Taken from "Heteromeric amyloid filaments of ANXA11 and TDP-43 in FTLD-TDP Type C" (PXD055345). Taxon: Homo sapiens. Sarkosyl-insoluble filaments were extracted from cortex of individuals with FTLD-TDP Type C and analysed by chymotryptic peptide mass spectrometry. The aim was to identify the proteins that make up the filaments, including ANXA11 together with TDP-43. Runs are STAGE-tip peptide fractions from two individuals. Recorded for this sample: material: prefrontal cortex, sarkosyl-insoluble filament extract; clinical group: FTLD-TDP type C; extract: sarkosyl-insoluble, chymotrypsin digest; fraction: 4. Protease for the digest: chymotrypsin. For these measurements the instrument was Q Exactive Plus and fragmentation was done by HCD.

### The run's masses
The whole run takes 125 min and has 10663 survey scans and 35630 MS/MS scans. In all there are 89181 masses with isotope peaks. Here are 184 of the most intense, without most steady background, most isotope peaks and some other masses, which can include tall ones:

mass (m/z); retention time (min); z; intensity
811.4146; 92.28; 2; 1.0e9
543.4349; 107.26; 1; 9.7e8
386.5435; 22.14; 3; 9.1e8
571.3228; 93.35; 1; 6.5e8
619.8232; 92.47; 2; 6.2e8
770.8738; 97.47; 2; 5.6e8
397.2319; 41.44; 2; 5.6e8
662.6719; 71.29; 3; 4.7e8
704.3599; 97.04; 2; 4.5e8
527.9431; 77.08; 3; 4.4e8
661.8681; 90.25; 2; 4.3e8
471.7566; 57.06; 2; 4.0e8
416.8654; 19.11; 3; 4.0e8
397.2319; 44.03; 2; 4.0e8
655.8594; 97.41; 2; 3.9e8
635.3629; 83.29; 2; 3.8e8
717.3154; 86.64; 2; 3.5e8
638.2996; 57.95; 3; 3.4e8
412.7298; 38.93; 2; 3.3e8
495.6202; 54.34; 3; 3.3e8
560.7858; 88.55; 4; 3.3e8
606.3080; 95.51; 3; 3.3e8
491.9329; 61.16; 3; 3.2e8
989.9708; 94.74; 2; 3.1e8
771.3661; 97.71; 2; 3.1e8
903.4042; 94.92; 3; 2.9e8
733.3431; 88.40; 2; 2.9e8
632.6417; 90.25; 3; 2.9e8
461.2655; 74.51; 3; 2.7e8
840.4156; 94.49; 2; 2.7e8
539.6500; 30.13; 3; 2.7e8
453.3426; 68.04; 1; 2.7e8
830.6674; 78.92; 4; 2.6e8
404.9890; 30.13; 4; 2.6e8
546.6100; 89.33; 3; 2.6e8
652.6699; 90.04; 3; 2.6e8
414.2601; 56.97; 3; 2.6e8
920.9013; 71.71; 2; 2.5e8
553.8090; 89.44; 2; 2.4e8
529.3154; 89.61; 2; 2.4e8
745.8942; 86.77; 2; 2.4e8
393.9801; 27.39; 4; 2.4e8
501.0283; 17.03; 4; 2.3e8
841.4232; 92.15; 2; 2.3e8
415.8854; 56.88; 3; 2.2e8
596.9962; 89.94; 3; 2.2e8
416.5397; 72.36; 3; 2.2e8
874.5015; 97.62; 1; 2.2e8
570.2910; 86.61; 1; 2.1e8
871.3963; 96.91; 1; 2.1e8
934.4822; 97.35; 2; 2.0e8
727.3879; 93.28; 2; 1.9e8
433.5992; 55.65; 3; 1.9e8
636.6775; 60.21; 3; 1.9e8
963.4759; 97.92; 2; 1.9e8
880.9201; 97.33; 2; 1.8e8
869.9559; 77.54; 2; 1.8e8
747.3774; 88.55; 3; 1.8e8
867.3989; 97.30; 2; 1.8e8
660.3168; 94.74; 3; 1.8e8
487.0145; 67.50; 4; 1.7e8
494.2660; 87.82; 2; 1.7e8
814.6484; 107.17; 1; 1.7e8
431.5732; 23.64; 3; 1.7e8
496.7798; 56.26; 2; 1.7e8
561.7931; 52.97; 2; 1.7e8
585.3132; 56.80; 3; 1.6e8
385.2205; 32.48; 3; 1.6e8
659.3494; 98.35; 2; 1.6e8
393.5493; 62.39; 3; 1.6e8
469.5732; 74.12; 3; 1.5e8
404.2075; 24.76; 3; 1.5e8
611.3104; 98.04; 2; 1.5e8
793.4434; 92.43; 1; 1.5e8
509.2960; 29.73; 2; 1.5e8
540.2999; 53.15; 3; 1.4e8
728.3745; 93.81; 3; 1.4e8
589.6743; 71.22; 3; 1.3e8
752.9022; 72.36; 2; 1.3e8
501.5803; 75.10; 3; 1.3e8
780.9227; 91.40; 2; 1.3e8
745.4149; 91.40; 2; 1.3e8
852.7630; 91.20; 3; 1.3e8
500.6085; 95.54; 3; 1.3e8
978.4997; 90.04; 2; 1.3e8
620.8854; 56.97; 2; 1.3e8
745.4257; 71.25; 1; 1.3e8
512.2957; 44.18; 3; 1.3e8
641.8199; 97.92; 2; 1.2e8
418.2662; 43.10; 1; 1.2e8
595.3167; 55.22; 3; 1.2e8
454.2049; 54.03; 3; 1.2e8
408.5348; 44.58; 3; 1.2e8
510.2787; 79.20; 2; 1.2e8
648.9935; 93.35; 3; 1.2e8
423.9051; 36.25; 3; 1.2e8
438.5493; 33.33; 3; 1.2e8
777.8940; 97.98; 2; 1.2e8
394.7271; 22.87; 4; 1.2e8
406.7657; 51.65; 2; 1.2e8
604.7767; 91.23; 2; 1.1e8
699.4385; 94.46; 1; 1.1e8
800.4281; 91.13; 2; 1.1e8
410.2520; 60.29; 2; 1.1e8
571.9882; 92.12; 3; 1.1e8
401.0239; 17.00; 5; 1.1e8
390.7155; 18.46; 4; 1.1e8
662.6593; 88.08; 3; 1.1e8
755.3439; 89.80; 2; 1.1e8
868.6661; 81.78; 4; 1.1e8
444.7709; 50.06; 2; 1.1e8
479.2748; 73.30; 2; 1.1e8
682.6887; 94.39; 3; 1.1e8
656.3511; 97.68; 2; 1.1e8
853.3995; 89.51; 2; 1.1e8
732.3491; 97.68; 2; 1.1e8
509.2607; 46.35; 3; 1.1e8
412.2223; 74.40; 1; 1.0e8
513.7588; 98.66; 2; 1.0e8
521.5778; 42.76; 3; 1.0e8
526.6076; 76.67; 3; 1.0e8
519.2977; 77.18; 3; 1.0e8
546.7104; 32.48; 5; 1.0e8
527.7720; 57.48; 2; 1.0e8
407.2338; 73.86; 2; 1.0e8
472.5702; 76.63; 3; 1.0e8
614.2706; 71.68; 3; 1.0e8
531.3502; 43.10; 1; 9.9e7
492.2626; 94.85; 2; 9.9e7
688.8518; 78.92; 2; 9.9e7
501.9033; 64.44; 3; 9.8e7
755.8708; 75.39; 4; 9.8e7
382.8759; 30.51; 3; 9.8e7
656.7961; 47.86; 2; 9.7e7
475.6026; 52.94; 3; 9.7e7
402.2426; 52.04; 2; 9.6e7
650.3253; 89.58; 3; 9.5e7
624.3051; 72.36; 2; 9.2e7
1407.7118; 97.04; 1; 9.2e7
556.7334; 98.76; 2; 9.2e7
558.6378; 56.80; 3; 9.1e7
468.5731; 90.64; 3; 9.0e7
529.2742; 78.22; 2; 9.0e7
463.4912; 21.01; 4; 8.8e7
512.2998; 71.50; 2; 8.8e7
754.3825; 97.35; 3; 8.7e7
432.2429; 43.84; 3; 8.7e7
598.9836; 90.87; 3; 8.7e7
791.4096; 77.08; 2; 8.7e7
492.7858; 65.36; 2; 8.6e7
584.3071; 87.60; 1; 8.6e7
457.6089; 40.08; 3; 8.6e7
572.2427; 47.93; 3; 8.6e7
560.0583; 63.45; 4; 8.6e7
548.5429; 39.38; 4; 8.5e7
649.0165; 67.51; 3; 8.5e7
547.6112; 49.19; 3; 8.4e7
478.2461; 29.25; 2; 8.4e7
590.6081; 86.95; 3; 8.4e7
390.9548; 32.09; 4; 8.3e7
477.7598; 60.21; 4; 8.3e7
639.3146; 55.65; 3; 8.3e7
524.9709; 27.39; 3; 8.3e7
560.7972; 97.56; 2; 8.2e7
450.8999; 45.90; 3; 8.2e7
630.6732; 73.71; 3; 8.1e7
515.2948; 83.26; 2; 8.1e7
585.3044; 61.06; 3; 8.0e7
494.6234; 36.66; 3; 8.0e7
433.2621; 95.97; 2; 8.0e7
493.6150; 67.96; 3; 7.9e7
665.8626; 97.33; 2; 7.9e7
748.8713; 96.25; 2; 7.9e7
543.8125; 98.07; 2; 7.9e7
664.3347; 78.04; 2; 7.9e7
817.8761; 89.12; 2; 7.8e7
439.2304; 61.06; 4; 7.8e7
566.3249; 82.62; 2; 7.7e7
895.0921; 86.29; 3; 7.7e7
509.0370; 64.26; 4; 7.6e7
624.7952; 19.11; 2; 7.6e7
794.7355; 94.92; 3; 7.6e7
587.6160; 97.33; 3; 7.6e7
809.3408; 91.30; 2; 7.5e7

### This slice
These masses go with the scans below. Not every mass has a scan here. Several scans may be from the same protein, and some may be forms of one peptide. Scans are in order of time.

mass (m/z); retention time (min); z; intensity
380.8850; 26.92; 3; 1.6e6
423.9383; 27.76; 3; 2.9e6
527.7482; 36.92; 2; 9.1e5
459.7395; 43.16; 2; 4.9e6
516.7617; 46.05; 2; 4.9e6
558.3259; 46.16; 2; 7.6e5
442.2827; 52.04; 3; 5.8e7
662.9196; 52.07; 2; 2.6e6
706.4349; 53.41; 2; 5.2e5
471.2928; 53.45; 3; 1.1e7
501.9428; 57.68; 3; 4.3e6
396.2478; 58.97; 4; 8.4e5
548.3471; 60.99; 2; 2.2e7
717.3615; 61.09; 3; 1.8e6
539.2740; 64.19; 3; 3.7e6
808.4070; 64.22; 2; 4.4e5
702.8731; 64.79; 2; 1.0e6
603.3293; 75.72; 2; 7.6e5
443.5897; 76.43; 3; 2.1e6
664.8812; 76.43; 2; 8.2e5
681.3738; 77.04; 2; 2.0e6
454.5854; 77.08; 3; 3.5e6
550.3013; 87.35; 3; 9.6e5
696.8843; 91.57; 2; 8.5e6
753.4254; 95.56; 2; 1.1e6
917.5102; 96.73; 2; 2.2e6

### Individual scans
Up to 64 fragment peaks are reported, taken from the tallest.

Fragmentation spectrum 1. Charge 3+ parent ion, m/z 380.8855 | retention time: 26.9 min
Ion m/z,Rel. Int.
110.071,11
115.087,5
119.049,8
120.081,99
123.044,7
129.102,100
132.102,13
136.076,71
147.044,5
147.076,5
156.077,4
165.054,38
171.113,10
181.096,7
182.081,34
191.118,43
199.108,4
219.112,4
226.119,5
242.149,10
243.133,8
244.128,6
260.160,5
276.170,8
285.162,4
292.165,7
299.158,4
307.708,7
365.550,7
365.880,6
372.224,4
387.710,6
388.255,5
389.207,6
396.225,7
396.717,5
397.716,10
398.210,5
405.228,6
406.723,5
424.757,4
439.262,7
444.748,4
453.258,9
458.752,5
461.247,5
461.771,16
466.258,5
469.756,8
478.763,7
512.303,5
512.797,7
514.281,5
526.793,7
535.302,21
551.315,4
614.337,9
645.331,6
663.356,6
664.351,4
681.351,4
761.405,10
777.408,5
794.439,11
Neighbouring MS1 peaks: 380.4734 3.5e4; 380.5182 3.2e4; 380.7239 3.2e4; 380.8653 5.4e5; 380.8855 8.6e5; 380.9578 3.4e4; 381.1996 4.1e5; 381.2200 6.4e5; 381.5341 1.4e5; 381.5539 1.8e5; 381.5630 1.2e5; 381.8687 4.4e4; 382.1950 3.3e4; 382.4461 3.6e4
Best candidate: AFKDKYKQL (weak, 50%) / AFKDKYKQI (weak, 50%)
Source protein: ADP/ATP translocase 1 (SLC25A4, P12235) (or a close relative)
Annotated peaks for the first candidate:
mz,ion
132.10,y1
260.16,y2
388.26,y3
551.32,y4
794.44,y6
461.77,y7²⁺
535.30,y8²⁺
219.11,b2
242.15,y2-H2O
243.13,y2-NH3
777.41,y6-NH3
389.21,y6-NH3²⁺
453.26,y7-NH3²⁺
526.79,y8-NH3²⁺
191.12,a2
244.13,int. KD
276.17,int. FK
292.17,int. KY
372.22,int. KDK
120.08,imm F
136.08,imm Y

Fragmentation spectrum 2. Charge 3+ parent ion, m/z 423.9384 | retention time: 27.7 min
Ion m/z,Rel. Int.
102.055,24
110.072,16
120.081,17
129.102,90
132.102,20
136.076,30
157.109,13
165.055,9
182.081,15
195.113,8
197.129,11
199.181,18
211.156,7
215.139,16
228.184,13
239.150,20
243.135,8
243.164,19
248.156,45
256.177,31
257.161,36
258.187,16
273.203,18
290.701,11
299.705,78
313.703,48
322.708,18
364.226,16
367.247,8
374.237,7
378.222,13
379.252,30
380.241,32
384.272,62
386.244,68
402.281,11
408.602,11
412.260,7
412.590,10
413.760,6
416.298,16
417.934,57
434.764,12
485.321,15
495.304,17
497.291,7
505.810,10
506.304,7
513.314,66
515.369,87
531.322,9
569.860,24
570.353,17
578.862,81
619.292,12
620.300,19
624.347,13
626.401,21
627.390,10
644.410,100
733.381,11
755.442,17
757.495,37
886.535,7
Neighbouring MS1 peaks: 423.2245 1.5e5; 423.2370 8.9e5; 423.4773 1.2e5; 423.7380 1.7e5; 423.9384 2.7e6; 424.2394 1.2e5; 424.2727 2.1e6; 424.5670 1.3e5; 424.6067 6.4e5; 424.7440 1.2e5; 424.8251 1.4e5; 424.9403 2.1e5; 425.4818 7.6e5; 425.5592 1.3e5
Best candidate: RVKELEVRKL (very strong, 99%)
Source protein: NADH dehydrogenase [ubiquinone] 1 beta subcomplex subunit 5, mitochondrial (NDUFB5, O43674)
Annotated peaks:
mz,ion
132.10,y1
416.30,y3
515.37,y4
258.19,y4²⁺
644.41,y5
322.71,y5²⁺
757.50,y6
379.25,y6²⁺
886.54,y7
256.18,b2
384.27,b3
513.31,b4
257.16,b4²⁺
626.40,b5
313.70,b5²⁺
755.44,b6
378.22,b6²⁺
505.81,b8²⁺
569.86,b9²⁺
627.39,y5-NH3
434.76,y7-H2O²⁺
239.15,b2-NH3
120.08,b2-NH3²⁺
367.25,b3-NH3
495.30,b4-H2O
248.16,b4-H2O²⁺
497.29,b8-NH3²⁺
228.18,a2
485.32,a4
417.93,p-H2O³⁺
215.14,int. EL-CO
243.14,int. EL
102.06,imm E

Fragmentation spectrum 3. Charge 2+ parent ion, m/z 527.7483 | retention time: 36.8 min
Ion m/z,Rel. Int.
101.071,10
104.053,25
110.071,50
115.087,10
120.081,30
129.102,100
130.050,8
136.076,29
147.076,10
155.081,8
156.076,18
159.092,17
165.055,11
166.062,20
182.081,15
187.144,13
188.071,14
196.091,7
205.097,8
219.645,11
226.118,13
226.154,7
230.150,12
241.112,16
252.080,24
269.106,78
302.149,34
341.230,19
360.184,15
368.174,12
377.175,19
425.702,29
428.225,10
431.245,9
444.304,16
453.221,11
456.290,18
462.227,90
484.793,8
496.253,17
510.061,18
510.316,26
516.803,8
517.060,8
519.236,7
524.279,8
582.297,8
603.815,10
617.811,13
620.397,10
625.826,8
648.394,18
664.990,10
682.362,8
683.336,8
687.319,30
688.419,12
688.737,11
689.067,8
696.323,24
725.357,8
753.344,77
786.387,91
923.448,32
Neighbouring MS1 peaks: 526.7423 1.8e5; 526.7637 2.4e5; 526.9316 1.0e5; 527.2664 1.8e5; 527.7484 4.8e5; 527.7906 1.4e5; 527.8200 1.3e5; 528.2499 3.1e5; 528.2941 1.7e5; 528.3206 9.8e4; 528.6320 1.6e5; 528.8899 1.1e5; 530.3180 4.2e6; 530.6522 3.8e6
Best candidate: MHVRGDGPW (very strong, 99%)
Source protein: NADH dehydrogenase [ubiquinone] 1 beta subcomplex subunit 5, mitochondrial (NDUFB5, O43674)
Annotated peaks:
mz,ion
205.10,y1
302.15,y2
687.32,y6
786.39,y7
923.45,y8
462.23,y8²⁺
269.11,b2
368.17,b3
524.28,b4
696.32,b6
753.34,b7
377.18,b7²⁺
425.70,b8²⁺
453.22,y8-H2O²⁺
241.11,a2
519.24,p-NH3²⁺
155.08,int. GP
428.23,int. VRGD
104.05,imm M
110.07,imm H
159.09,imm W

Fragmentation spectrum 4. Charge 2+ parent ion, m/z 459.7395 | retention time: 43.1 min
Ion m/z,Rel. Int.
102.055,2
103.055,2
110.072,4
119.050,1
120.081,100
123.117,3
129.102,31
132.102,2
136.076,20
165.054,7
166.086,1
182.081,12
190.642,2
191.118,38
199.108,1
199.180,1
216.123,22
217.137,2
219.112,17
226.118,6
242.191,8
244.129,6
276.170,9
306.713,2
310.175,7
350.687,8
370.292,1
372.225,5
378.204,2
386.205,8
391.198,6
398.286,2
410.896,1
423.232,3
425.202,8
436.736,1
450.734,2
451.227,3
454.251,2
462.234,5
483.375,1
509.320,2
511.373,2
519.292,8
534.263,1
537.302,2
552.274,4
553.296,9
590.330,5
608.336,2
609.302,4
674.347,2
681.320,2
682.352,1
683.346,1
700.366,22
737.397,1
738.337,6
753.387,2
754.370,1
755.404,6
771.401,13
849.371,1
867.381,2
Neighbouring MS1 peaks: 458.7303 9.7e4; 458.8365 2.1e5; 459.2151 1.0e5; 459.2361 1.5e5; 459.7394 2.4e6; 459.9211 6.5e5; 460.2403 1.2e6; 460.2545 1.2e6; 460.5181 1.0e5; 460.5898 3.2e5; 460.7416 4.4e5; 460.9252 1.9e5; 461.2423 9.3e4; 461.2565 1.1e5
Best candidate: FAFKDKY (very strong, 99%)
Source protein: ADP/ATP translocase 1 (SLC25A4, P12235) (or a close relative)
Annotated peaks:
mz,ion
182.08,y1
310.18,y2
425.20,y3
553.30,y4
700.37,y5
350.69,y5²⁺
771.40,y6
386.21,y6²⁺
219.11,b2
609.30,b5
737.40,b6
682.35,y5-H2O
753.39,y6-H2O
754.37,y6-NH3
191.12,a2
450.73,p-H2O²⁺
451.23,p-NH3²⁺
244.13,int. KD
276.17,int. FK
372.23,int. KDK
391.20,int. FKD
462.23,int. AFKD
519.29,int. FKDK
120.08,imm F
136.08,imm Y

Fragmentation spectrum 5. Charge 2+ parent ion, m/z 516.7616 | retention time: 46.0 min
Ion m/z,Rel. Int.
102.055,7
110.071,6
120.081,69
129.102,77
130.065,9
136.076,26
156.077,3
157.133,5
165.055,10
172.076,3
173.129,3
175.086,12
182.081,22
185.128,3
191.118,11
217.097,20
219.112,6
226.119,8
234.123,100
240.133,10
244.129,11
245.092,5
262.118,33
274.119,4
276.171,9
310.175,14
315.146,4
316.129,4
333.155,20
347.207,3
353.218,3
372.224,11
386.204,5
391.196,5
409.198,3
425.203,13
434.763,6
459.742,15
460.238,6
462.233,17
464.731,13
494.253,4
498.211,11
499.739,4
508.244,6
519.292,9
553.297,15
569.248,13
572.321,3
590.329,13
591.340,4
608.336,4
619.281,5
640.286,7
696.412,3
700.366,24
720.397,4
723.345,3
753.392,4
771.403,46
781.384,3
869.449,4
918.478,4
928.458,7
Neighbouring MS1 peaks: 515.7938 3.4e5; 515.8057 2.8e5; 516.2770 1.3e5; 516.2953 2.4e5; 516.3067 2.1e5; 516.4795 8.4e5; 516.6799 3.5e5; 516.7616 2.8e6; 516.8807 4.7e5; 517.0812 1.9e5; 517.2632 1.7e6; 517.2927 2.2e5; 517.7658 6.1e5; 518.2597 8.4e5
Compared with scan 4, this peptide measures about 114.04 Da heavier. The peaks in common include that scan's y1, y2, y3, y4, y5, y6 and y6²⁺. Shifted by that mass: that scan's b2 to 333.16 (b3 here), b5 to 723.35 (b6 here).
Best candidate: NFAFKDKY (very strong, 99%)
Source protein: ADP/ATP translocase 1 (SLC25A4, P12235) (or a close relative)
Annotated peaks:
mz,ion
182.08,y1
310.18,y2
425.20,y3
553.30,y4
700.37,y5
771.40,y6
386.20,y6²⁺
918.48,y7
459.74,y7²⁺
262.12,b2
333.16,b3
723.35,b6
753.39,y6-H2O
245.09,b2-NH3
315.15,b3-H2O
316.13,b3-NH3
234.12,a2
508.24,p-NH3²⁺
191.12,int. FA-CO
219.11,int. FA
244.13,int. KD
276.17,int. FK
347.21,int. AFK
372.22,int. KDK
391.20,int. FKD
462.23,int. AFKD
519.29,int. FKDK
120.08,imm F
136.08,imm Y

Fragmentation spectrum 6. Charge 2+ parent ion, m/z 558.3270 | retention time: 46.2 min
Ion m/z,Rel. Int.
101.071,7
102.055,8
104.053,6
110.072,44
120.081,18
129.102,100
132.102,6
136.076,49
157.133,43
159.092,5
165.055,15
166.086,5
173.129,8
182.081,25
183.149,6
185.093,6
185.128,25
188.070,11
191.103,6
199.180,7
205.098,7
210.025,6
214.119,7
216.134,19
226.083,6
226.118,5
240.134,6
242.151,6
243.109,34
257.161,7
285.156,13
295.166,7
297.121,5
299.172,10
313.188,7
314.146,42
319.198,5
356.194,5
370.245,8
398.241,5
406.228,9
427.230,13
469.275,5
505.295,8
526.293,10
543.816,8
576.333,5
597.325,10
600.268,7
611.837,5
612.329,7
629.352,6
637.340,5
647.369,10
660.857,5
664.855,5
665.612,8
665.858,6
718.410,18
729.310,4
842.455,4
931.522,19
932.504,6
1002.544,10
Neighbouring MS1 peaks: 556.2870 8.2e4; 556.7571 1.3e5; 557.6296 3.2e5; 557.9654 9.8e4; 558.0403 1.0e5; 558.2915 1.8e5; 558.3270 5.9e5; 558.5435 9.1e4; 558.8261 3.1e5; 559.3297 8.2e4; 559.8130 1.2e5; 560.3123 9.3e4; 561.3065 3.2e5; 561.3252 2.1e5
Best candidate: LAGGVAAAVSKTA (very strong, 99%)
Source protein: ADP/ATP translocase 1 (SLC25A4, P12235) (or a close relative)
Annotated peaks:
mz,ion
191.10,y2
319.20,y3
406.23,y4
505.30,y5
576.33,y6
647.37,y7
718.41,y8
931.52,y11
1002.54,y12
185.13,b2
242.15,b3
299.17,b4
398.24,b5
469.28,b6
629.35,y7-H2O
157.13,a2
370.25,a5
214.12,int. GGV
285.16,int. AGGV
313.19,int. VAAA

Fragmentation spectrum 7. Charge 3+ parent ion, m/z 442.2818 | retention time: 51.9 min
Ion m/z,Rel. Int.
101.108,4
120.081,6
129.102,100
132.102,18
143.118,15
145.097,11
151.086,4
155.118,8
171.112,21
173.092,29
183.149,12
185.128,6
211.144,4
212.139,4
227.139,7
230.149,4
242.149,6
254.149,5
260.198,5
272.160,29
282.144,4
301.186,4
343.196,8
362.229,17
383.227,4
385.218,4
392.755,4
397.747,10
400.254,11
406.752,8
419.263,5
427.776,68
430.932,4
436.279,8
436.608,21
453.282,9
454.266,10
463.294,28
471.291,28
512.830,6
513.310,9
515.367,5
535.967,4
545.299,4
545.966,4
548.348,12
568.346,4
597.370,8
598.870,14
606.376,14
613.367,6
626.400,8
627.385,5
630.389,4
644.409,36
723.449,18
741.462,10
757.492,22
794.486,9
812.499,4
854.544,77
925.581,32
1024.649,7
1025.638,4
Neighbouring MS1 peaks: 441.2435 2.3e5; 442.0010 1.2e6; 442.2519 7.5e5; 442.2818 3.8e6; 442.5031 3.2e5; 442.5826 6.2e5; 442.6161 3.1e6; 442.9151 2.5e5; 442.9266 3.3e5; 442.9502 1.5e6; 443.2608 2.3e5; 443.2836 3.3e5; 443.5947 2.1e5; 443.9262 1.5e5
Best candidate: KTAVAPIERVKL (very strong, 99%)
Source protein: ADP/ATP translocase 1 (SLC25A4, P12235) (or a close relative)
Annotated peaks:
mz,ion
132.10,y1
260.20,y2
515.37,y4
644.41,y5
757.49,y6
854.54,y7
427.78,y7²⁺
925.58,y8
463.29,y8²⁺
1024.65,y9
512.83,y9²⁺
548.35,y10²⁺
598.87,y11²⁺
230.15,b2
301.19,b3
400.25,b4
471.29,b5
568.35,b6
597.37,b11²⁺
626.40,y5-H2O
627.39,y5-NH3
419.26,y7-NH3²⁺
212.14,b2-H2O
383.23,b4-NH3
453.28,b5-H2O
454.27,b5-NH3
101.11,a1
436.28,p-H2O³⁺
436.61,p-NH3³⁺
143.12,int. AV-CO
145.10,int. TA-CO
171.11,int. AV
173.09,int. TA
183.15,int. PI-CO
211.14,int. PI
242.15,int. AVA
254.15,int. TAV-H2O
272.16,int. TAV
343.20,int. TAVA
385.22,int. ERV
513.31,int. ERVK
723.45,int. PIERVK

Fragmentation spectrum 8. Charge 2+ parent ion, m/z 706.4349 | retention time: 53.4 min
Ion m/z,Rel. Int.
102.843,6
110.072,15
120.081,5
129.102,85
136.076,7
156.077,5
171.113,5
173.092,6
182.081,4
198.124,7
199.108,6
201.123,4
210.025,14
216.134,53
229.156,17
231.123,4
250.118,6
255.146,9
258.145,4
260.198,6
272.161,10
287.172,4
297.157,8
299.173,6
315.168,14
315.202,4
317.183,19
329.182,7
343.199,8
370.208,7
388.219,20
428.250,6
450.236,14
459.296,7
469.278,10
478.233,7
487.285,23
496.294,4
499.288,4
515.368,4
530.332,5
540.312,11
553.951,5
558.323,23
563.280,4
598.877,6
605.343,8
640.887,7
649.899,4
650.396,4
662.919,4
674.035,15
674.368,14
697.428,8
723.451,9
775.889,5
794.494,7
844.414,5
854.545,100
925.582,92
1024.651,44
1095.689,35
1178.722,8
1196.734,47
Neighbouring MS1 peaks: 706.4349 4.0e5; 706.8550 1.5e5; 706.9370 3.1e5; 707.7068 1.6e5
Against scan 7, the neutral mass is about 87.03 Da heavier. Shared peaks include scan 7's y2, y4, y7, y8, y9 and y11²⁺. Shifted by that mass, divided by the ion's charge: scan 7's b2 to 317.18 (b3 here), b3 to 388.22 (b4 here), b4 to 487.29 (b5 here), b5 to 558.32 (b6 here), b11²⁺ to 640.89 (b12²⁺ here).
Best candidate: SKTAVAPIERVKL (very strong, 99%)
Source protein: ADP/ATP translocase 1 (SLC25A4, P12235) (or a close relative)
Annotated peaks:
mz,ion
260.20,y2
515.37,y4
854.55,y7
925.58,y8
1024.65,y9
1095.69,y10
1196.73,y11
598.88,y11²⁺
662.92,y12²⁺
216.13,b2
317.18,b3
388.22,b4
487.29,b5
558.32,b6
640.89,b12²⁺
1178.72,y11-H2O
198.12,b2-H2O
199.11,b2-NH3
299.17,b3-H2O
370.21,b4-H2O
469.28,b5-H2O
540.31,b6-H2O
459.30,a5
530.33,a6
697.43,p-H2O²⁺
171.11,int. AV
173.09,int. TA
272.16,int. TAV
343.20,int. TAVA
723.45,int. PIERVK

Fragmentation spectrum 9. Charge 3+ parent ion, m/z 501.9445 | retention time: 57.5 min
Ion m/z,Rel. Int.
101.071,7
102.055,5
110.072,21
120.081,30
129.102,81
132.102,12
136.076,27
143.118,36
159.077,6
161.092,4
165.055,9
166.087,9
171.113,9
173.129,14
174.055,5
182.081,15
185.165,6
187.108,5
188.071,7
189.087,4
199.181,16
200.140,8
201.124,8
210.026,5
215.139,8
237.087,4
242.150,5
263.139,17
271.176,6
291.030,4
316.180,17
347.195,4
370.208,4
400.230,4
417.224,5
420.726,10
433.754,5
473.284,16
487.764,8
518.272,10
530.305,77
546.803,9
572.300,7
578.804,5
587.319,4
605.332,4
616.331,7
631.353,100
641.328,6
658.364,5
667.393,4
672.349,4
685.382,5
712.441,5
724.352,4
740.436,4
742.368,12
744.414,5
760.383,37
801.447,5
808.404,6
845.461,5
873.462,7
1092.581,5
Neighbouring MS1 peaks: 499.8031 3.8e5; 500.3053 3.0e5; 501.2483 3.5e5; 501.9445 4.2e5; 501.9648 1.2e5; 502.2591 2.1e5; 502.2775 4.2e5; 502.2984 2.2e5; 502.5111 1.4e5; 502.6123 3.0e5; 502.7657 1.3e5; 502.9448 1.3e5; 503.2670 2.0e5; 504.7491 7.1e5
Best candidate: TSKADLSGITGARNL (strong, 90%)
Source protein: Alpha-1-antichymotrypsin (SERPINA3, P01011)
Annotated peaks:
mz,ion
132.10,y1
473.28,y4
530.31,y5
631.35,y6
316.18,y6²⁺
658.36,y13²⁺
189.09,b2
616.33,b6
760.38,b8
873.46,b9
487.76,b10²⁺
370.21,b4-H2O
742.37,b8-H2O
161.09,a2

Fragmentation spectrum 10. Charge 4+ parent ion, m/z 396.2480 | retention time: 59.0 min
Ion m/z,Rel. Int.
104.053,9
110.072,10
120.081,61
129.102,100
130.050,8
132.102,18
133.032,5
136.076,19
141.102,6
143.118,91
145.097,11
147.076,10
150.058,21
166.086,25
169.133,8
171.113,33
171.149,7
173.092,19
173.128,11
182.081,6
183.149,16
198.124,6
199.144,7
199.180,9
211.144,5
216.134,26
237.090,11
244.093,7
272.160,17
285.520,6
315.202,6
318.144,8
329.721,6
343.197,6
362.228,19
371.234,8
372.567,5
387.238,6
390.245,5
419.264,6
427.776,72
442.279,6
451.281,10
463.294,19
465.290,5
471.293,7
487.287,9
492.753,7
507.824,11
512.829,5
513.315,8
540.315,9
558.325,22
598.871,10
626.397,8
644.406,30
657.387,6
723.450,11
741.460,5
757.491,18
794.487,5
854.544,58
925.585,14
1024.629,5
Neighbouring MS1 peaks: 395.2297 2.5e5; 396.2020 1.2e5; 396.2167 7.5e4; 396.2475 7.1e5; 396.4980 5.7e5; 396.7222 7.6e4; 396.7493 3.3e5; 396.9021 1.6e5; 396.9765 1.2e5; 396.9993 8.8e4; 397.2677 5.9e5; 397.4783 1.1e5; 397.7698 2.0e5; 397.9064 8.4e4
Relative to scan 8, this peptide measures about 170.11 Da heavier. Shared peaks include scan 8's y7, y8 and y11²⁺. Shifted by that mass: that scan's b3 to 487.29 (b5 here), b4 to 558.33 (b6 here), b5 to 657.39 (b7 here).
Best candidate: AVSKTAVAPIERVKL (very strong, 99%)
Source protein: ADP/ATP translocase 1 (SLC25A4, P12235) (or a close relative)
Annotated peaks:
mz,ion
132.10,y1
644.41,y5
757.49,y6
854.54,y7
427.78,y7²⁺
285.52,y7³⁺
925.59,y8
463.29,y8²⁺
512.83,y9²⁺
598.87,y11²⁺
442.28,y12³⁺
471.29,y13³⁺
171.11,b2
487.29,b5
558.33,b6
657.39,b7
626.40,y5-H2O
419.26,y7-NH3²⁺
540.32,b6-H2O
143.12,a2
145.10,int. TA-CO
173.09,int. TA
183.15,int. PI-CO
198.12,int. SK-H2O
211.14,int. PI
216.13,int. SK
272.16,int. TAV
315.20,int. VSK
343.20,int. TAVA
513.32,int. ERVK
723.45,int. PIERVK

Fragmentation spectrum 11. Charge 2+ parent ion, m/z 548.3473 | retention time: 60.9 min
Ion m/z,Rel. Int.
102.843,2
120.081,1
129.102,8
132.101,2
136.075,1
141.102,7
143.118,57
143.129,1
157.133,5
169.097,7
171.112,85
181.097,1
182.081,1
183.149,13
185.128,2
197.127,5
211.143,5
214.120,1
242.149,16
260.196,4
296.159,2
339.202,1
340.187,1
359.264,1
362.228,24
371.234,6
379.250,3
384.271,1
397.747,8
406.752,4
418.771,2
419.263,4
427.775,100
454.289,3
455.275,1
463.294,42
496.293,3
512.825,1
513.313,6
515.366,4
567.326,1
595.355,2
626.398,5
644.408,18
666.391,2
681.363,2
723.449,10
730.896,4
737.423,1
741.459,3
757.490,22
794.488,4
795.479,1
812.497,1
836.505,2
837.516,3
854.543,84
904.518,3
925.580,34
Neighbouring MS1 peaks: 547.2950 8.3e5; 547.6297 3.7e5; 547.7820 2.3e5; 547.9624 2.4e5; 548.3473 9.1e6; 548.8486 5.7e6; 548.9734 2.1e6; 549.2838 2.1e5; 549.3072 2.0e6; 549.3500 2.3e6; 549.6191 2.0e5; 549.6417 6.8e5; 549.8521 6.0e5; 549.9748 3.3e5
Relative to scan 7, this peptide measures about 229.14 Da lighter. Shared peaks include that scan's y4, y5, y6, y7, y7²⁺, y8, y8²⁺ and y9²⁺. Moved by the same mass: scan 7's b4 to 171.11 (b2 here), b5 to 242.15 (b3 here), b6 to 339.20 (b4 here).
Best candidate: AVAPIERVKL (very strong, 99%)
Source protein: ADP/ATP translocase 1 (SLC25A4, P12235) (or a close relative)
Annotated peaks:
mz,ion
132.10,y1
260.20,y2
359.26,y3
515.37,y4
644.41,y5
757.49,y6
379.25,y6²⁺
854.54,y7
427.78,y7²⁺
925.58,y8
463.29,y8²⁺
512.83,y9²⁺
171.11,b2
242.15,b3
339.20,b4
737.42,b7
626.40,y5-H2O
837.52,y7-NH3
418.77,y7-H2O²⁺
419.26,y7-NH3²⁺
454.29,y8-H2O²⁺
143.12,a2
141.10,int. AP-CO
169.10,int. AP
183.15,int. PI-CO
211.14,int. PI
340.19,int. PIE
384.27,int. RVK
513.31,int. ERVK
595.36,int. PIERV
723.45,int. PIERVK

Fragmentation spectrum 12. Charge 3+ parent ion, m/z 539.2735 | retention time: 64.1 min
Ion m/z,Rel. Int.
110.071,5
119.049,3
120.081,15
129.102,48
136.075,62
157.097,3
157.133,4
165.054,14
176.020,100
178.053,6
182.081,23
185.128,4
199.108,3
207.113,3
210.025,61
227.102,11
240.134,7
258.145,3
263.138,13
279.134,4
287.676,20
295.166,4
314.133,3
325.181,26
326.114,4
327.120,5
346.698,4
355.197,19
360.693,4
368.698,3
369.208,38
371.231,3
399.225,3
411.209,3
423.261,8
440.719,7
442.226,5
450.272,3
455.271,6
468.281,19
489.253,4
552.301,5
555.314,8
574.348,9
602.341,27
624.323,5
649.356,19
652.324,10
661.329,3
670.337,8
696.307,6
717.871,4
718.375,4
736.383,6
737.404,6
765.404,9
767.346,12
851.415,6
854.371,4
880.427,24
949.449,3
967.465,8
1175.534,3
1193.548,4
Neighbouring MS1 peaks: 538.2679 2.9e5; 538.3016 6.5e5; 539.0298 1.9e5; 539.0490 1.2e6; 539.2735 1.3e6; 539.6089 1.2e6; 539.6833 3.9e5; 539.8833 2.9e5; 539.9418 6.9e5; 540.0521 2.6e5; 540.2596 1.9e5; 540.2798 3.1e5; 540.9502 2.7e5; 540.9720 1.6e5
Best candidate: IARNFYDSPEKIY (very strong, 99%)
Source protein: NADH dehydrogenase [ubiquinone] 1 beta subcomplex subunit 5, mitochondrial (NDUFB5, O43674)
Annotated peaks:
mz,ion
182.08,y1
295.17,y2
423.26,y3
552.30,y4
649.36,y5
325.18,y5²⁺
736.38,y6
368.70,y6²⁺
851.42,y7
185.13,b2
455.27,b4
602.34,b5
765.40,b6
880.43,b7
440.72,b7²⁺
967.47,b8
1193.55,b10
661.33,b11²⁺
717.87,b12²⁺
718.38,y6-H2O
949.45,b8-H2O
1175.53,b10-H2O
652.32,b11-H2O²⁺
157.13,a2
574.35,a5
737.40,a6
314.13,int. SPE
355.20,int. PEK
371.23,int. EKI
442.23,int. SPEK
468.28,int. PEKI
489.25,int. ARNF
120.08,imm F
136.08,imm Y

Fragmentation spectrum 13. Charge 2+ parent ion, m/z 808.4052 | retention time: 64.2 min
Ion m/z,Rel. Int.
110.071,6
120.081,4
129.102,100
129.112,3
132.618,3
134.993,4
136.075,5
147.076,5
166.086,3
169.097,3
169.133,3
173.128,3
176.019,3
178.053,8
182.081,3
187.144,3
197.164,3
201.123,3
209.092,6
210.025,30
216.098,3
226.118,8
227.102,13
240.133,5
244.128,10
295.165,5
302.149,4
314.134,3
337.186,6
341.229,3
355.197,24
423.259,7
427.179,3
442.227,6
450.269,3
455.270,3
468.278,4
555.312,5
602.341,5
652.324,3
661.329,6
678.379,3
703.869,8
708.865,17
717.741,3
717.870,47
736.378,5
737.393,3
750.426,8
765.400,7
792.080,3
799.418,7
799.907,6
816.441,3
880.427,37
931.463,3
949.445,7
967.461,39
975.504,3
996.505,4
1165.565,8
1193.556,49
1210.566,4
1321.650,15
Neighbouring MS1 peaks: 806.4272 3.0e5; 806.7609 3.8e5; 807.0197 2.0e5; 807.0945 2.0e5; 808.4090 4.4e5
Same neutral mass as scan 12, in a different charge state and at about the same time. The peaks in common include scan 12's b7, b8, b10, b11²⁺, b12²⁺, y1, y2 and y3.
Best candidate: IARNFYDSPEKIY (very strong, 99%)
Source protein: NADH dehydrogenase [ubiquinone] 1 beta subcomplex subunit 5, mitochondrial (NDUFB5, O43674)
Annotated peaks:
mz,ion
182.08,y1
295.17,y2
423.26,y3
341.23,b3
455.27,b4
602.34,b5
765.40,b6
880.43,b7
967.46,b8
1193.56,b10
1321.65,b11
661.33,b11²⁺
717.87,b12²⁺
949.45,b8-H2O
652.32,b11-H2O²⁺
708.87,b12-H2O²⁺
1165.57,a10
209.09,int. PE-H2O
227.10,int. PE
314.13,int. SPE
337.19,int. PEK-H2O
355.20,int. PEK
442.23,int. SPEK
468.28,int. PEKI
120.08,imm F
129.11,imm R
136.08,imm Y

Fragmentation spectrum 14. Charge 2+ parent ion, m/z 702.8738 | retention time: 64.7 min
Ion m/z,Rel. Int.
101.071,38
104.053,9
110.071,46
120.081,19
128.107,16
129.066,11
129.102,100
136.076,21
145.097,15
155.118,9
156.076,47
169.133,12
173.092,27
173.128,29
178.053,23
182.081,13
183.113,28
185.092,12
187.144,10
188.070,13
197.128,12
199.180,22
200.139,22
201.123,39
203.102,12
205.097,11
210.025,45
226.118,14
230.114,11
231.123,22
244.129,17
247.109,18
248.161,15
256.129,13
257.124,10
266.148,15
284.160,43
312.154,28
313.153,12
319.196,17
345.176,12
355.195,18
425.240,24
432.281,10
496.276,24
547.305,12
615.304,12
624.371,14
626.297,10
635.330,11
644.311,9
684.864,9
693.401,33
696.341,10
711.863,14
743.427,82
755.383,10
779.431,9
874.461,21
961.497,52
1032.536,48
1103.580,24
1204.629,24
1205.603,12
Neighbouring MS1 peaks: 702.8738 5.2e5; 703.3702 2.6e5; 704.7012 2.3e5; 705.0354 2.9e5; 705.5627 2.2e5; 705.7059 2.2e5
Best candidate: none found

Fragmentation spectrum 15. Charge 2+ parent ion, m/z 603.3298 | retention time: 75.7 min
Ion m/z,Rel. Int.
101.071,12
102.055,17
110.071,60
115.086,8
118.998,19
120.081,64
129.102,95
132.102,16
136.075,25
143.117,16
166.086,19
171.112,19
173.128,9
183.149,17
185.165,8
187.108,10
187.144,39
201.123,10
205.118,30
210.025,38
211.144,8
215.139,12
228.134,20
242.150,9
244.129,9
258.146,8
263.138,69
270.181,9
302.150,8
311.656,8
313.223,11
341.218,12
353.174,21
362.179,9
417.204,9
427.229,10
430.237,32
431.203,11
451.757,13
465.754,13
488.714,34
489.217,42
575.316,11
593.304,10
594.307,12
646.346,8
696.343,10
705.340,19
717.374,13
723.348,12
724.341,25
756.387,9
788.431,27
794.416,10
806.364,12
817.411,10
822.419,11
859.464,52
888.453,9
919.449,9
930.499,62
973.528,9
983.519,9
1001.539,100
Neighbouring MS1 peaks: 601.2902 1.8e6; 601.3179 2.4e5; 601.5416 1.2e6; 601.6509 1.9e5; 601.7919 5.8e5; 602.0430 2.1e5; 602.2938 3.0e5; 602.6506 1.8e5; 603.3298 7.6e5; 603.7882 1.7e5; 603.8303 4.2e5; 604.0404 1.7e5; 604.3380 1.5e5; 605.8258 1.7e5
Best candidate: KDFLAGGVAAAVS (very strong, 99%)
Source protein: ADP/ATP translocase 1 (SLC25A4, P12235)
Annotated peaks:
mz,ion
205.12,y2
244.13,b2
575.32,b5
788.43,b8
859.46,b9
430.24,b9²⁺
930.50,b10
465.75,b10²⁺
1001.54,b11
187.11,y2-H2O
258.15,y3-H2O
983.52,b11-H2O
228.13,int. GVA
242.15,int. LAG
120.08,imm F

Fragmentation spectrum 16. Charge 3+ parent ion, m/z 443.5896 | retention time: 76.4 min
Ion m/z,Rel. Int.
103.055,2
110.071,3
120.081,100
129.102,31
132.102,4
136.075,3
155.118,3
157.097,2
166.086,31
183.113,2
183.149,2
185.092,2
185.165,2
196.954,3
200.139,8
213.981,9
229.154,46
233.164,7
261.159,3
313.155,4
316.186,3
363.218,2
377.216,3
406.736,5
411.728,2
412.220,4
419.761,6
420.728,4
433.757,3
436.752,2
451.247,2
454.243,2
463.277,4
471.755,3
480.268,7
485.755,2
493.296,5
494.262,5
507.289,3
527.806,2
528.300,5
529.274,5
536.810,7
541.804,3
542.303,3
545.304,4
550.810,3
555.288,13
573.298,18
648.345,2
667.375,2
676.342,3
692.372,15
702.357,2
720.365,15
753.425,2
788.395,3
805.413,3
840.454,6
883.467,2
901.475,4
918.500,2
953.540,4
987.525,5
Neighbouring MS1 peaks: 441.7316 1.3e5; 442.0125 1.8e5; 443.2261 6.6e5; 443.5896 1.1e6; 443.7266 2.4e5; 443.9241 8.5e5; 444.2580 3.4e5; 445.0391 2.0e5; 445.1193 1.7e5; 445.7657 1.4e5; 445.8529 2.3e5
Best candidate: KAPDKNVIFSPL (very strong, 99%)
Source protein: Alpha-1-antichymotrypsin (SERPINA3, P01011)
Annotated peaks:
mz,ion
132.10,y1
229.15,y2
316.19,y3
200.14,b2
412.22,b4
753.43,b7
377.22,b7²⁺
433.76,b8²⁺
507.29,b9²⁺
550.81,b10²⁺
183.11,b2-NH3
541.80,b10-H2O²⁺
157.10,int. SP-CO
185.09,int. SP
233.16,int. IF-CO
261.16,int. IF
667.38,int. PDKNVI
120.08,imm F
542.30,b10-H2O²⁺ isotope

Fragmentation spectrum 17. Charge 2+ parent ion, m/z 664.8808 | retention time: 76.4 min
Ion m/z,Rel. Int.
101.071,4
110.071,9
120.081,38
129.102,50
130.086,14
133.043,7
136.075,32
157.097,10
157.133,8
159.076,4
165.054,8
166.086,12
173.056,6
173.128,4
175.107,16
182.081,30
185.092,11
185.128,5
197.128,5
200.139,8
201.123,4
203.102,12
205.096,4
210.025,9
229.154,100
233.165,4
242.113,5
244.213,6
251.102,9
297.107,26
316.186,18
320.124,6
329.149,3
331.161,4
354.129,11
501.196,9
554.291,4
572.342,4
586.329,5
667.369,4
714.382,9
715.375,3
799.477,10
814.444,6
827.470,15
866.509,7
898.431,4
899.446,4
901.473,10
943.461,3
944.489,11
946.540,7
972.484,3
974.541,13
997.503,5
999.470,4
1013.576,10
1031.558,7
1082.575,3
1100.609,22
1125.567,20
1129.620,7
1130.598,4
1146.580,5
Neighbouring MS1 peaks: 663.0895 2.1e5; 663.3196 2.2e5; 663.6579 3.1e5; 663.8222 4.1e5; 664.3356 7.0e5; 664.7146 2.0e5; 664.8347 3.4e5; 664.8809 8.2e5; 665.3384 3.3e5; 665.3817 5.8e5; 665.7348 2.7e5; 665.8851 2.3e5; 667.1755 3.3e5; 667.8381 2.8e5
The same neutral mass as scan 16, at another charge and at about the same time. Shared peaks include that scan's b2, y2 and y3.
Best candidate: KAPDKNVIFSPL (strong, 90%)
Source protein: Alpha-1-antichymotrypsin (SERPINA3, P01011)
Annotated peaks:
mz,ion
229.15,y2
316.19,y3
1129.62,y10
200.14,b2
866.51,b8
1013.58,b9
1100.61,b10
554.29,int. PDKNV
120.08,imm F
Probably co-isolated: TTGAVRQIFGDY [z=2] - y1 182.08, b2 203.10, y2 297.11, b4 331.16, y3 354.13, y4 501.20, b6 586.33, b8 827.47, b9 974.54, y8 997.50, b10 1031.56, y10 1125.57, b11 1146.58

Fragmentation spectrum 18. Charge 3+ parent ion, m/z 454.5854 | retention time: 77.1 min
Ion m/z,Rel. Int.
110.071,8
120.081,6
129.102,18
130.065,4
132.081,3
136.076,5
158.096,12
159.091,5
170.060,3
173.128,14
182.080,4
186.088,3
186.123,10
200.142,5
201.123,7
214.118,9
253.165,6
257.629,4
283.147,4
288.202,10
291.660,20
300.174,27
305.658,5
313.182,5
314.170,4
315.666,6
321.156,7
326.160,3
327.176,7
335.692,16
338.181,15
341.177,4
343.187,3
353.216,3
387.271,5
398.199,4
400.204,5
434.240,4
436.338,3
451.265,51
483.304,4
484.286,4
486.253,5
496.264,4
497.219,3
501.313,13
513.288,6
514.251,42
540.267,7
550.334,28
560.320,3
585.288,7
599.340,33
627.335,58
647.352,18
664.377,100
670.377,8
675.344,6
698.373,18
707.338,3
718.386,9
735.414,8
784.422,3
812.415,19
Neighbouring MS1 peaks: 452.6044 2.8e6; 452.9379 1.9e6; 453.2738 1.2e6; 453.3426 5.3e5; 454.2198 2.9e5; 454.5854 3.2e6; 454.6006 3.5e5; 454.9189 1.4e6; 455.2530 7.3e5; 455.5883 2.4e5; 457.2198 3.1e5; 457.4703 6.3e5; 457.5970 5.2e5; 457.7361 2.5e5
Best candidate: WRGNLANVIRY (very strong, 99%)
Source protein: ADP/ATP translocase 1 (SLC25A4, P12235) (or a close relative)
Annotated peaks:
mz,ion
182.08,y1
338.18,y2
451.27,y3
550.33,y4
664.38,y5
735.41,y6
343.19,b2
400.20,b3
514.25,b4
257.63,b4²⁺
627.34,b5
314.17,b5²⁺
698.37,b6
812.42,b7
321.16,y2-NH3
434.24,y3-NH3
647.35,y5-NH3
718.39,y6-NH3
326.16,b2-NH3
305.66,b5-NH3²⁺
341.18,b6-NH3²⁺
398.20,b7-NH3²⁺
486.25,a4
599.34,a5
670.38,a6
784.42,a7
186.09,int. AN
186.12,int. NV-CO
214.12,int. NV
483.30,int. NVIR
136.08,imm Y
159.09,imm W

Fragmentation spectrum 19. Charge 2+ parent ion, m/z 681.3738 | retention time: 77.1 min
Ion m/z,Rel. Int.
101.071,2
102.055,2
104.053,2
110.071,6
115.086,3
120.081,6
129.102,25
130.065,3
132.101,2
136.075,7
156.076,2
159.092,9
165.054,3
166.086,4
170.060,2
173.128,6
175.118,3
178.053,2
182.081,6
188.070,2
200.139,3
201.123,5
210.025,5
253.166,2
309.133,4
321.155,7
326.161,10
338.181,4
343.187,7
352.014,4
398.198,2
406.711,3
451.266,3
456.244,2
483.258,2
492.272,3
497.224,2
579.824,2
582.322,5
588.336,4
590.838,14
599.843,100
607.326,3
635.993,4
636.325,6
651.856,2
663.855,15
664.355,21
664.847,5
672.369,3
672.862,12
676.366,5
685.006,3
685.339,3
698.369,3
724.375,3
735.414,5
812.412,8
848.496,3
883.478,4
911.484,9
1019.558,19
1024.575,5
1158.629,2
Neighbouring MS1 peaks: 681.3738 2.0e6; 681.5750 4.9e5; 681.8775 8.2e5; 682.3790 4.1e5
Same neutral mass as scan 18, at another charge and at about the same time. Recurring here: that scan's b2, b6, b7, y1, y2, y3 and y6.
Best candidate: WRGNLANVIRY (very strong, 99%)
Source protein: ADP/ATP translocase 1 (SLC25A4, P12235) (or a close relative)
Annotated peaks:
mz,ion
182.08,y1
338.18,y2
451.27,y3
735.41,y6
848.50,y7
1019.56,y9
588.34,y10²⁺
343.19,b2
698.37,b6
812.41,b7
406.71,b7²⁺
911.48,b8
456.24,b8²⁺
1024.58,b9
590.84,b10²⁺
321.16,y2-NH3
1158.63,y10-NH3
579.82,y10-NH3²⁺
326.16,b2-NH3
497.22,b4-NH3
398.20,b7-NH3²⁺
582.32,b10-NH3²⁺
672.37,p-H2O²⁺
672.86,p-NH3²⁺
136.08,imm Y
159.09,imm W

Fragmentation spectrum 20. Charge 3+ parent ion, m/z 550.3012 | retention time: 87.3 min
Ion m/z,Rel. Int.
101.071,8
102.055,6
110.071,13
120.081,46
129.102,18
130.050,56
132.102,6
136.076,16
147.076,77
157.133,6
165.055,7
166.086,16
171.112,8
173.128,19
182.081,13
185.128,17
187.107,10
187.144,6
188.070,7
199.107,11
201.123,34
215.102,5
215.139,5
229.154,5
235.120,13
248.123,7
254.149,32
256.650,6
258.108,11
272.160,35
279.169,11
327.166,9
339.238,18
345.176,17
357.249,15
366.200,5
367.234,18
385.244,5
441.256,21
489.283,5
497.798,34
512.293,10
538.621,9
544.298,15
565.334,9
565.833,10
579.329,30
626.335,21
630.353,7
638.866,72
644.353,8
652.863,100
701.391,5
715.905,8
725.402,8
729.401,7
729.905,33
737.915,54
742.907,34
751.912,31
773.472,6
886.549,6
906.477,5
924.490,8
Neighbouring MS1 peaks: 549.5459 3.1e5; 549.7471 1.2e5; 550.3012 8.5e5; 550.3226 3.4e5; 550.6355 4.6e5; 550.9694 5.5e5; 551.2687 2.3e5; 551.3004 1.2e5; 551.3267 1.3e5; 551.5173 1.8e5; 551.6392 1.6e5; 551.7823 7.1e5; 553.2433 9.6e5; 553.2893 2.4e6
Best candidate: RGNLANVIRYFPTQ (very strong, 99%)
Source protein: ADP/ATP translocase 1 (SLC25A4, P12235) (or a close relative)
Annotated peaks:
mz,ion
147.08,y1
248.12,y2
345.18,y3
924.49,y7
441.26,b4
512.29,b5
256.65,b5²⁺
626.34,b6
725.40,b7
497.80,b9²⁺
579.33,b10²⁺
652.86,b11²⁺
701.39,b12²⁺
751.91,b13²⁺
130.05,y1-NH3
327.17,y3-H2O
906.48,y7-H2O
489.28,b9-NH3²⁺
644.35,b11-NH3²⁺
742.91,b13-H2O²⁺
544.30,p-H2O³⁺
157.13,int. LA-CO
171.11,int. PT-CO
185.13,int. LA
199.11,int. PT
101.07,imm Q
120.08,imm F
136.08,imm Y

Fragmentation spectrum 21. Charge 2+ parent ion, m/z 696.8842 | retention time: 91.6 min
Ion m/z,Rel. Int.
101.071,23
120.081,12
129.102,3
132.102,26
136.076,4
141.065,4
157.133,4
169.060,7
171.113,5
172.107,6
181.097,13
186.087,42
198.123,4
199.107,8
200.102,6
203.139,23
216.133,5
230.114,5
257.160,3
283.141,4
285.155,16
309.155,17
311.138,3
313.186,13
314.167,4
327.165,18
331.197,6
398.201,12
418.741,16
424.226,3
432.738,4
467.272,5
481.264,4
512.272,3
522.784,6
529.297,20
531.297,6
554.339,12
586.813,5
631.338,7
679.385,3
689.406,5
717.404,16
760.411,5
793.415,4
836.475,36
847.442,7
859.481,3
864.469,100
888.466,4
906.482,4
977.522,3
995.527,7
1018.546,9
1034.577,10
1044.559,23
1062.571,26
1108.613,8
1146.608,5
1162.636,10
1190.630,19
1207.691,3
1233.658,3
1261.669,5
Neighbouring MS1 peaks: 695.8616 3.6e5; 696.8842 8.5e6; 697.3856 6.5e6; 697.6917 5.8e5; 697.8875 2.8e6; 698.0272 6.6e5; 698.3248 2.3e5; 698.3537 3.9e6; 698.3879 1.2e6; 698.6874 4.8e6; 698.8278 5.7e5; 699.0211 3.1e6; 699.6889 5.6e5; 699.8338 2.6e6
Best candidate: ANVIRYFPTQAL (very strong, 99%)
Source protein: ADP/ATP translocase 1 (SLC25A4, P12235) (or a close relative)
Annotated peaks:
mz,ion
132.10,y1
203.14,y2
331.20,y3
529.30,y5
995.53,y8
1108.61,y9
1207.69,y10
186.09,b2
285.16,b3
554.34,b5
717.40,b6
864.47,b7
432.74,b7²⁺
481.26,b8²⁺
1062.57,b9
1190.63,b10
1261.67,b11
631.34,b11²⁺
313.19,y3-H2O
314.17,y3-NH3
512.27,y5-NH3
977.52,y8-H2O
169.06,b2-NH3
847.44,b7-NH3
424.23,b7-NH3²⁺
1044.56,b9-H2O
522.78,b9-H2O²⁺
586.81,b10-H2O²⁺
257.16,a3
689.41,a6
836.48,a7
1034.58,a9
1162.64,a10
171.11,int. PT-CO
172.11,int. QA-CO
181.10,int. PT-H2O
199.11,int. PT
200.10,int. QA
230.11,int. TQ
283.14,int. YF-CO
309.16,int. PTQ-H2O
311.14,int. YF
327.17,int. PTQ
398.20,int. PTQA
101.07,imm Q
120.08,imm F
136.08,imm Y

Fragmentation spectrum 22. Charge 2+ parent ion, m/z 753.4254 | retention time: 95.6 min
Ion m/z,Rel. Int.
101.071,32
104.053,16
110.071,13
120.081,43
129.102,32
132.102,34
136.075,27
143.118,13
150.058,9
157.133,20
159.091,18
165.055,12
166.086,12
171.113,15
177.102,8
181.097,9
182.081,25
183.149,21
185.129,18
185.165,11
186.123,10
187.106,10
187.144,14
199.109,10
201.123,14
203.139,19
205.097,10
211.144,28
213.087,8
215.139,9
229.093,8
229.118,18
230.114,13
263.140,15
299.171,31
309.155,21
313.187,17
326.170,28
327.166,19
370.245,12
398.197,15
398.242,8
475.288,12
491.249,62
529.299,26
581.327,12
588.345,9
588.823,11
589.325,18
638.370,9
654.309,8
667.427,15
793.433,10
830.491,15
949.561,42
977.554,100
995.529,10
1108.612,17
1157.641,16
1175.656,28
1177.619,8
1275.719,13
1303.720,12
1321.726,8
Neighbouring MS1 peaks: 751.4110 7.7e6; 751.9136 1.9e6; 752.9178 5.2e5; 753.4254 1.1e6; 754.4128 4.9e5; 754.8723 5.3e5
Relative to scan 21, the neutral mass is about 113.08 Da heavier. Recurring here: scan 21's y1, y2, y5, y8 and y9. Moved by the same mass: that scan's b2 to 299.17 (b3 here), b3 to 398.24 (b4 here), b5 to 667.43 (b6 here), b6 to 830.49 (b7 here), b7 to 977.55 (b8 here).
Best candidate: LANVIRYFPTQAL (very strong, 99%)
Source protein: ADP/ATP translocase 1 (SLC25A4, P12235) (or a close relative)
Annotated peaks:
mz,ion
132.10,y1
203.14,y2
529.30,y5
995.53,y8
1108.61,y9
1321.73,y11
185.13,b2
299.17,b3
398.24,b4
667.43,b6
830.49,b7
977.55,b8
1175.66,b10
1303.72,b11
313.19,y3-H2O
1157.64,b10-H2O
157.13,a2
370.25,a4
949.56,a8
1275.72,a11
309.16,int. PTQ-H2O
327.17,int. PTQ
101.07,imm Q
120.08,imm F
136.08,imm Y

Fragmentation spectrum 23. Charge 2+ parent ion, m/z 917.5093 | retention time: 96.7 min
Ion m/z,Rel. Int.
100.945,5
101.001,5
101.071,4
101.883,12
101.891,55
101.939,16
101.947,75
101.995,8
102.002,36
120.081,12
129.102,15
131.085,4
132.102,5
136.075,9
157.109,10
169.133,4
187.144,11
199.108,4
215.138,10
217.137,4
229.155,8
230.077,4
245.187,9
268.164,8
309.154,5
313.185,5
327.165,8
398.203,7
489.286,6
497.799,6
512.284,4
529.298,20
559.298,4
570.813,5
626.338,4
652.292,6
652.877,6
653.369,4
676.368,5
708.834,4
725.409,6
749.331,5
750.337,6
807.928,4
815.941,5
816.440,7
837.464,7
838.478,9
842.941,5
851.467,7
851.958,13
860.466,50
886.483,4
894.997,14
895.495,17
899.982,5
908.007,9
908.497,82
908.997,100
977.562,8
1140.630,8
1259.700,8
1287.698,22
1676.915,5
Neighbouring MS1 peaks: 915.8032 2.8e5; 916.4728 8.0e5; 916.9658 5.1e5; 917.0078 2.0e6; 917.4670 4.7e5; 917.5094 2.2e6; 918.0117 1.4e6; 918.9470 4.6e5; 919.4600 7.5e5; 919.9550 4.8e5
Best candidate: RGNLANVIRYFPTQAL as its M+1 isotope (very strong, 99%)
Source protein: ADP/ATP translocase 1 (SLC25A4, P12235) (or a close relative)
Annotated peaks:
mz,ion
132.10,y1
529.30,y5
676.37,y6
1676.92,y15
512.28,b5
626.34,b6
725.41,b7
838.48,b8
497.80,b9²⁺
652.88,b11²⁺
815.94,b14²⁺
851.47,b15²⁺
313.19,y3-H2O
977.56,b9-NH3
489.29,b9-NH3²⁺
1140.63,b10-NH3
570.81,b10-NH3²⁺
1287.70,b11-NH3
842.94,b15-NH3²⁺
908.01,p-H2O²⁺
908.50,p-NH3²⁺
309.15,int. PTQ-H2O
327.17,int. PTQ
398.20,int. PTQA
101.07,imm Q
120.08,imm F
136.08,imm Y
816.44,b14²⁺ isotope
909.00,p-NH3²⁺ isotope

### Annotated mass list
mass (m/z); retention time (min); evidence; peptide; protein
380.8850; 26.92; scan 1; AFKDKYKQL (I or L uncertain); SLC25A4 (or a close relative)
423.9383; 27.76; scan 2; RVKELEVRKL; NDUFB5
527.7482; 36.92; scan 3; MHVRGDGPW; NDUFB5
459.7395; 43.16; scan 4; FAFKDKY; SLC25A4 (or a close relative)
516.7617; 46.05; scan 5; NFAFKDKY; SLC25A4 (or a close relative)
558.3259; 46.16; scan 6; LAGGVAAAVSKTA; SLC25A4 (or a close relative)
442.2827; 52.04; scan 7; KTAVAPIERVKL; SLC25A4 (or a close relative)
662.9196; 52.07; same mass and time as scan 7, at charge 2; KTAVAPIERVKL; SLC25A4 (or a close relative)
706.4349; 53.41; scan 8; SKTAVAPIERVKL; SLC25A4 (or a close relative)
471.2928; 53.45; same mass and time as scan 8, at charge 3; SKTAVAPIERVKL; SLC25A4 (or a close relative)
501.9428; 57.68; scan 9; TSKADLSGITGARNL; SERPINA3
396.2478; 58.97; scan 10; AVSKTAVAPIERVKL; SLC25A4 (or a close relative)
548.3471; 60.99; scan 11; AVAPIERVKL; SLC25A4 (or a close relative)
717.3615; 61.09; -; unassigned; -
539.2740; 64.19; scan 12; IARNFYDSPEKIY; NDUFB5
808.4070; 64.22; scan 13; IARNFYDSPEKIY; NDUFB5
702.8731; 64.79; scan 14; unassigned; -
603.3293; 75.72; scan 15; KDFLAGGVAAAVS; SLC25A4
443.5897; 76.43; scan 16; KAPDKNVIFSPL; SERPINA3
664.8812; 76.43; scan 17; KAPDKNVIFSPL; SERPINA3
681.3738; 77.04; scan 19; WRGNLANVIRY; SLC25A4 (or a close relative)
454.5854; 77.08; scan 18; WRGNLANVIRY; SLC25A4 (or a close relative)
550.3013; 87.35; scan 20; RGNLANVIRYFPTQ; SLC25A4 (or a close relative)
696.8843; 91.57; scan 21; ANVIRYFPTQAL; SLC25A4 (or a close relative)
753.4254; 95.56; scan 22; LANVIRYFPTQAL; SLC25A4 (or a close relative)
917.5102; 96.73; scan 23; RGNLANVIRYFPTQAL as its M+1 isotope; SLC25A4 (or a close relative)

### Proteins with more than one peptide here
- Scans 1, 4, 5, 6, 7, 8, 10, 11, 15, 18, 19, 20, 21, 22 and 23: 14 peptides of ADP/ATP translocase 1 (SLC25A4, P12235). These scans cover residues 10-34 and 71-98 of its 298 residues. 13 of the peptides could also come from a close relative.
- Scans 2, 3, 12 and 13: 3 peptides of NADH dehydrogenase [ubiquinone] 1 beta subcomplex subunit 5, mitochondrial (NDUFB5, O43674). These scans cover residues 121-133 and 150-168 of its 189 residues.
- Scans 9, 16 and 17: 2 peptides of Alpha-1-antichymotrypsin (SERPINA3, P01011). These scans cover residues 67-78 and 338-352 of its 423 residues.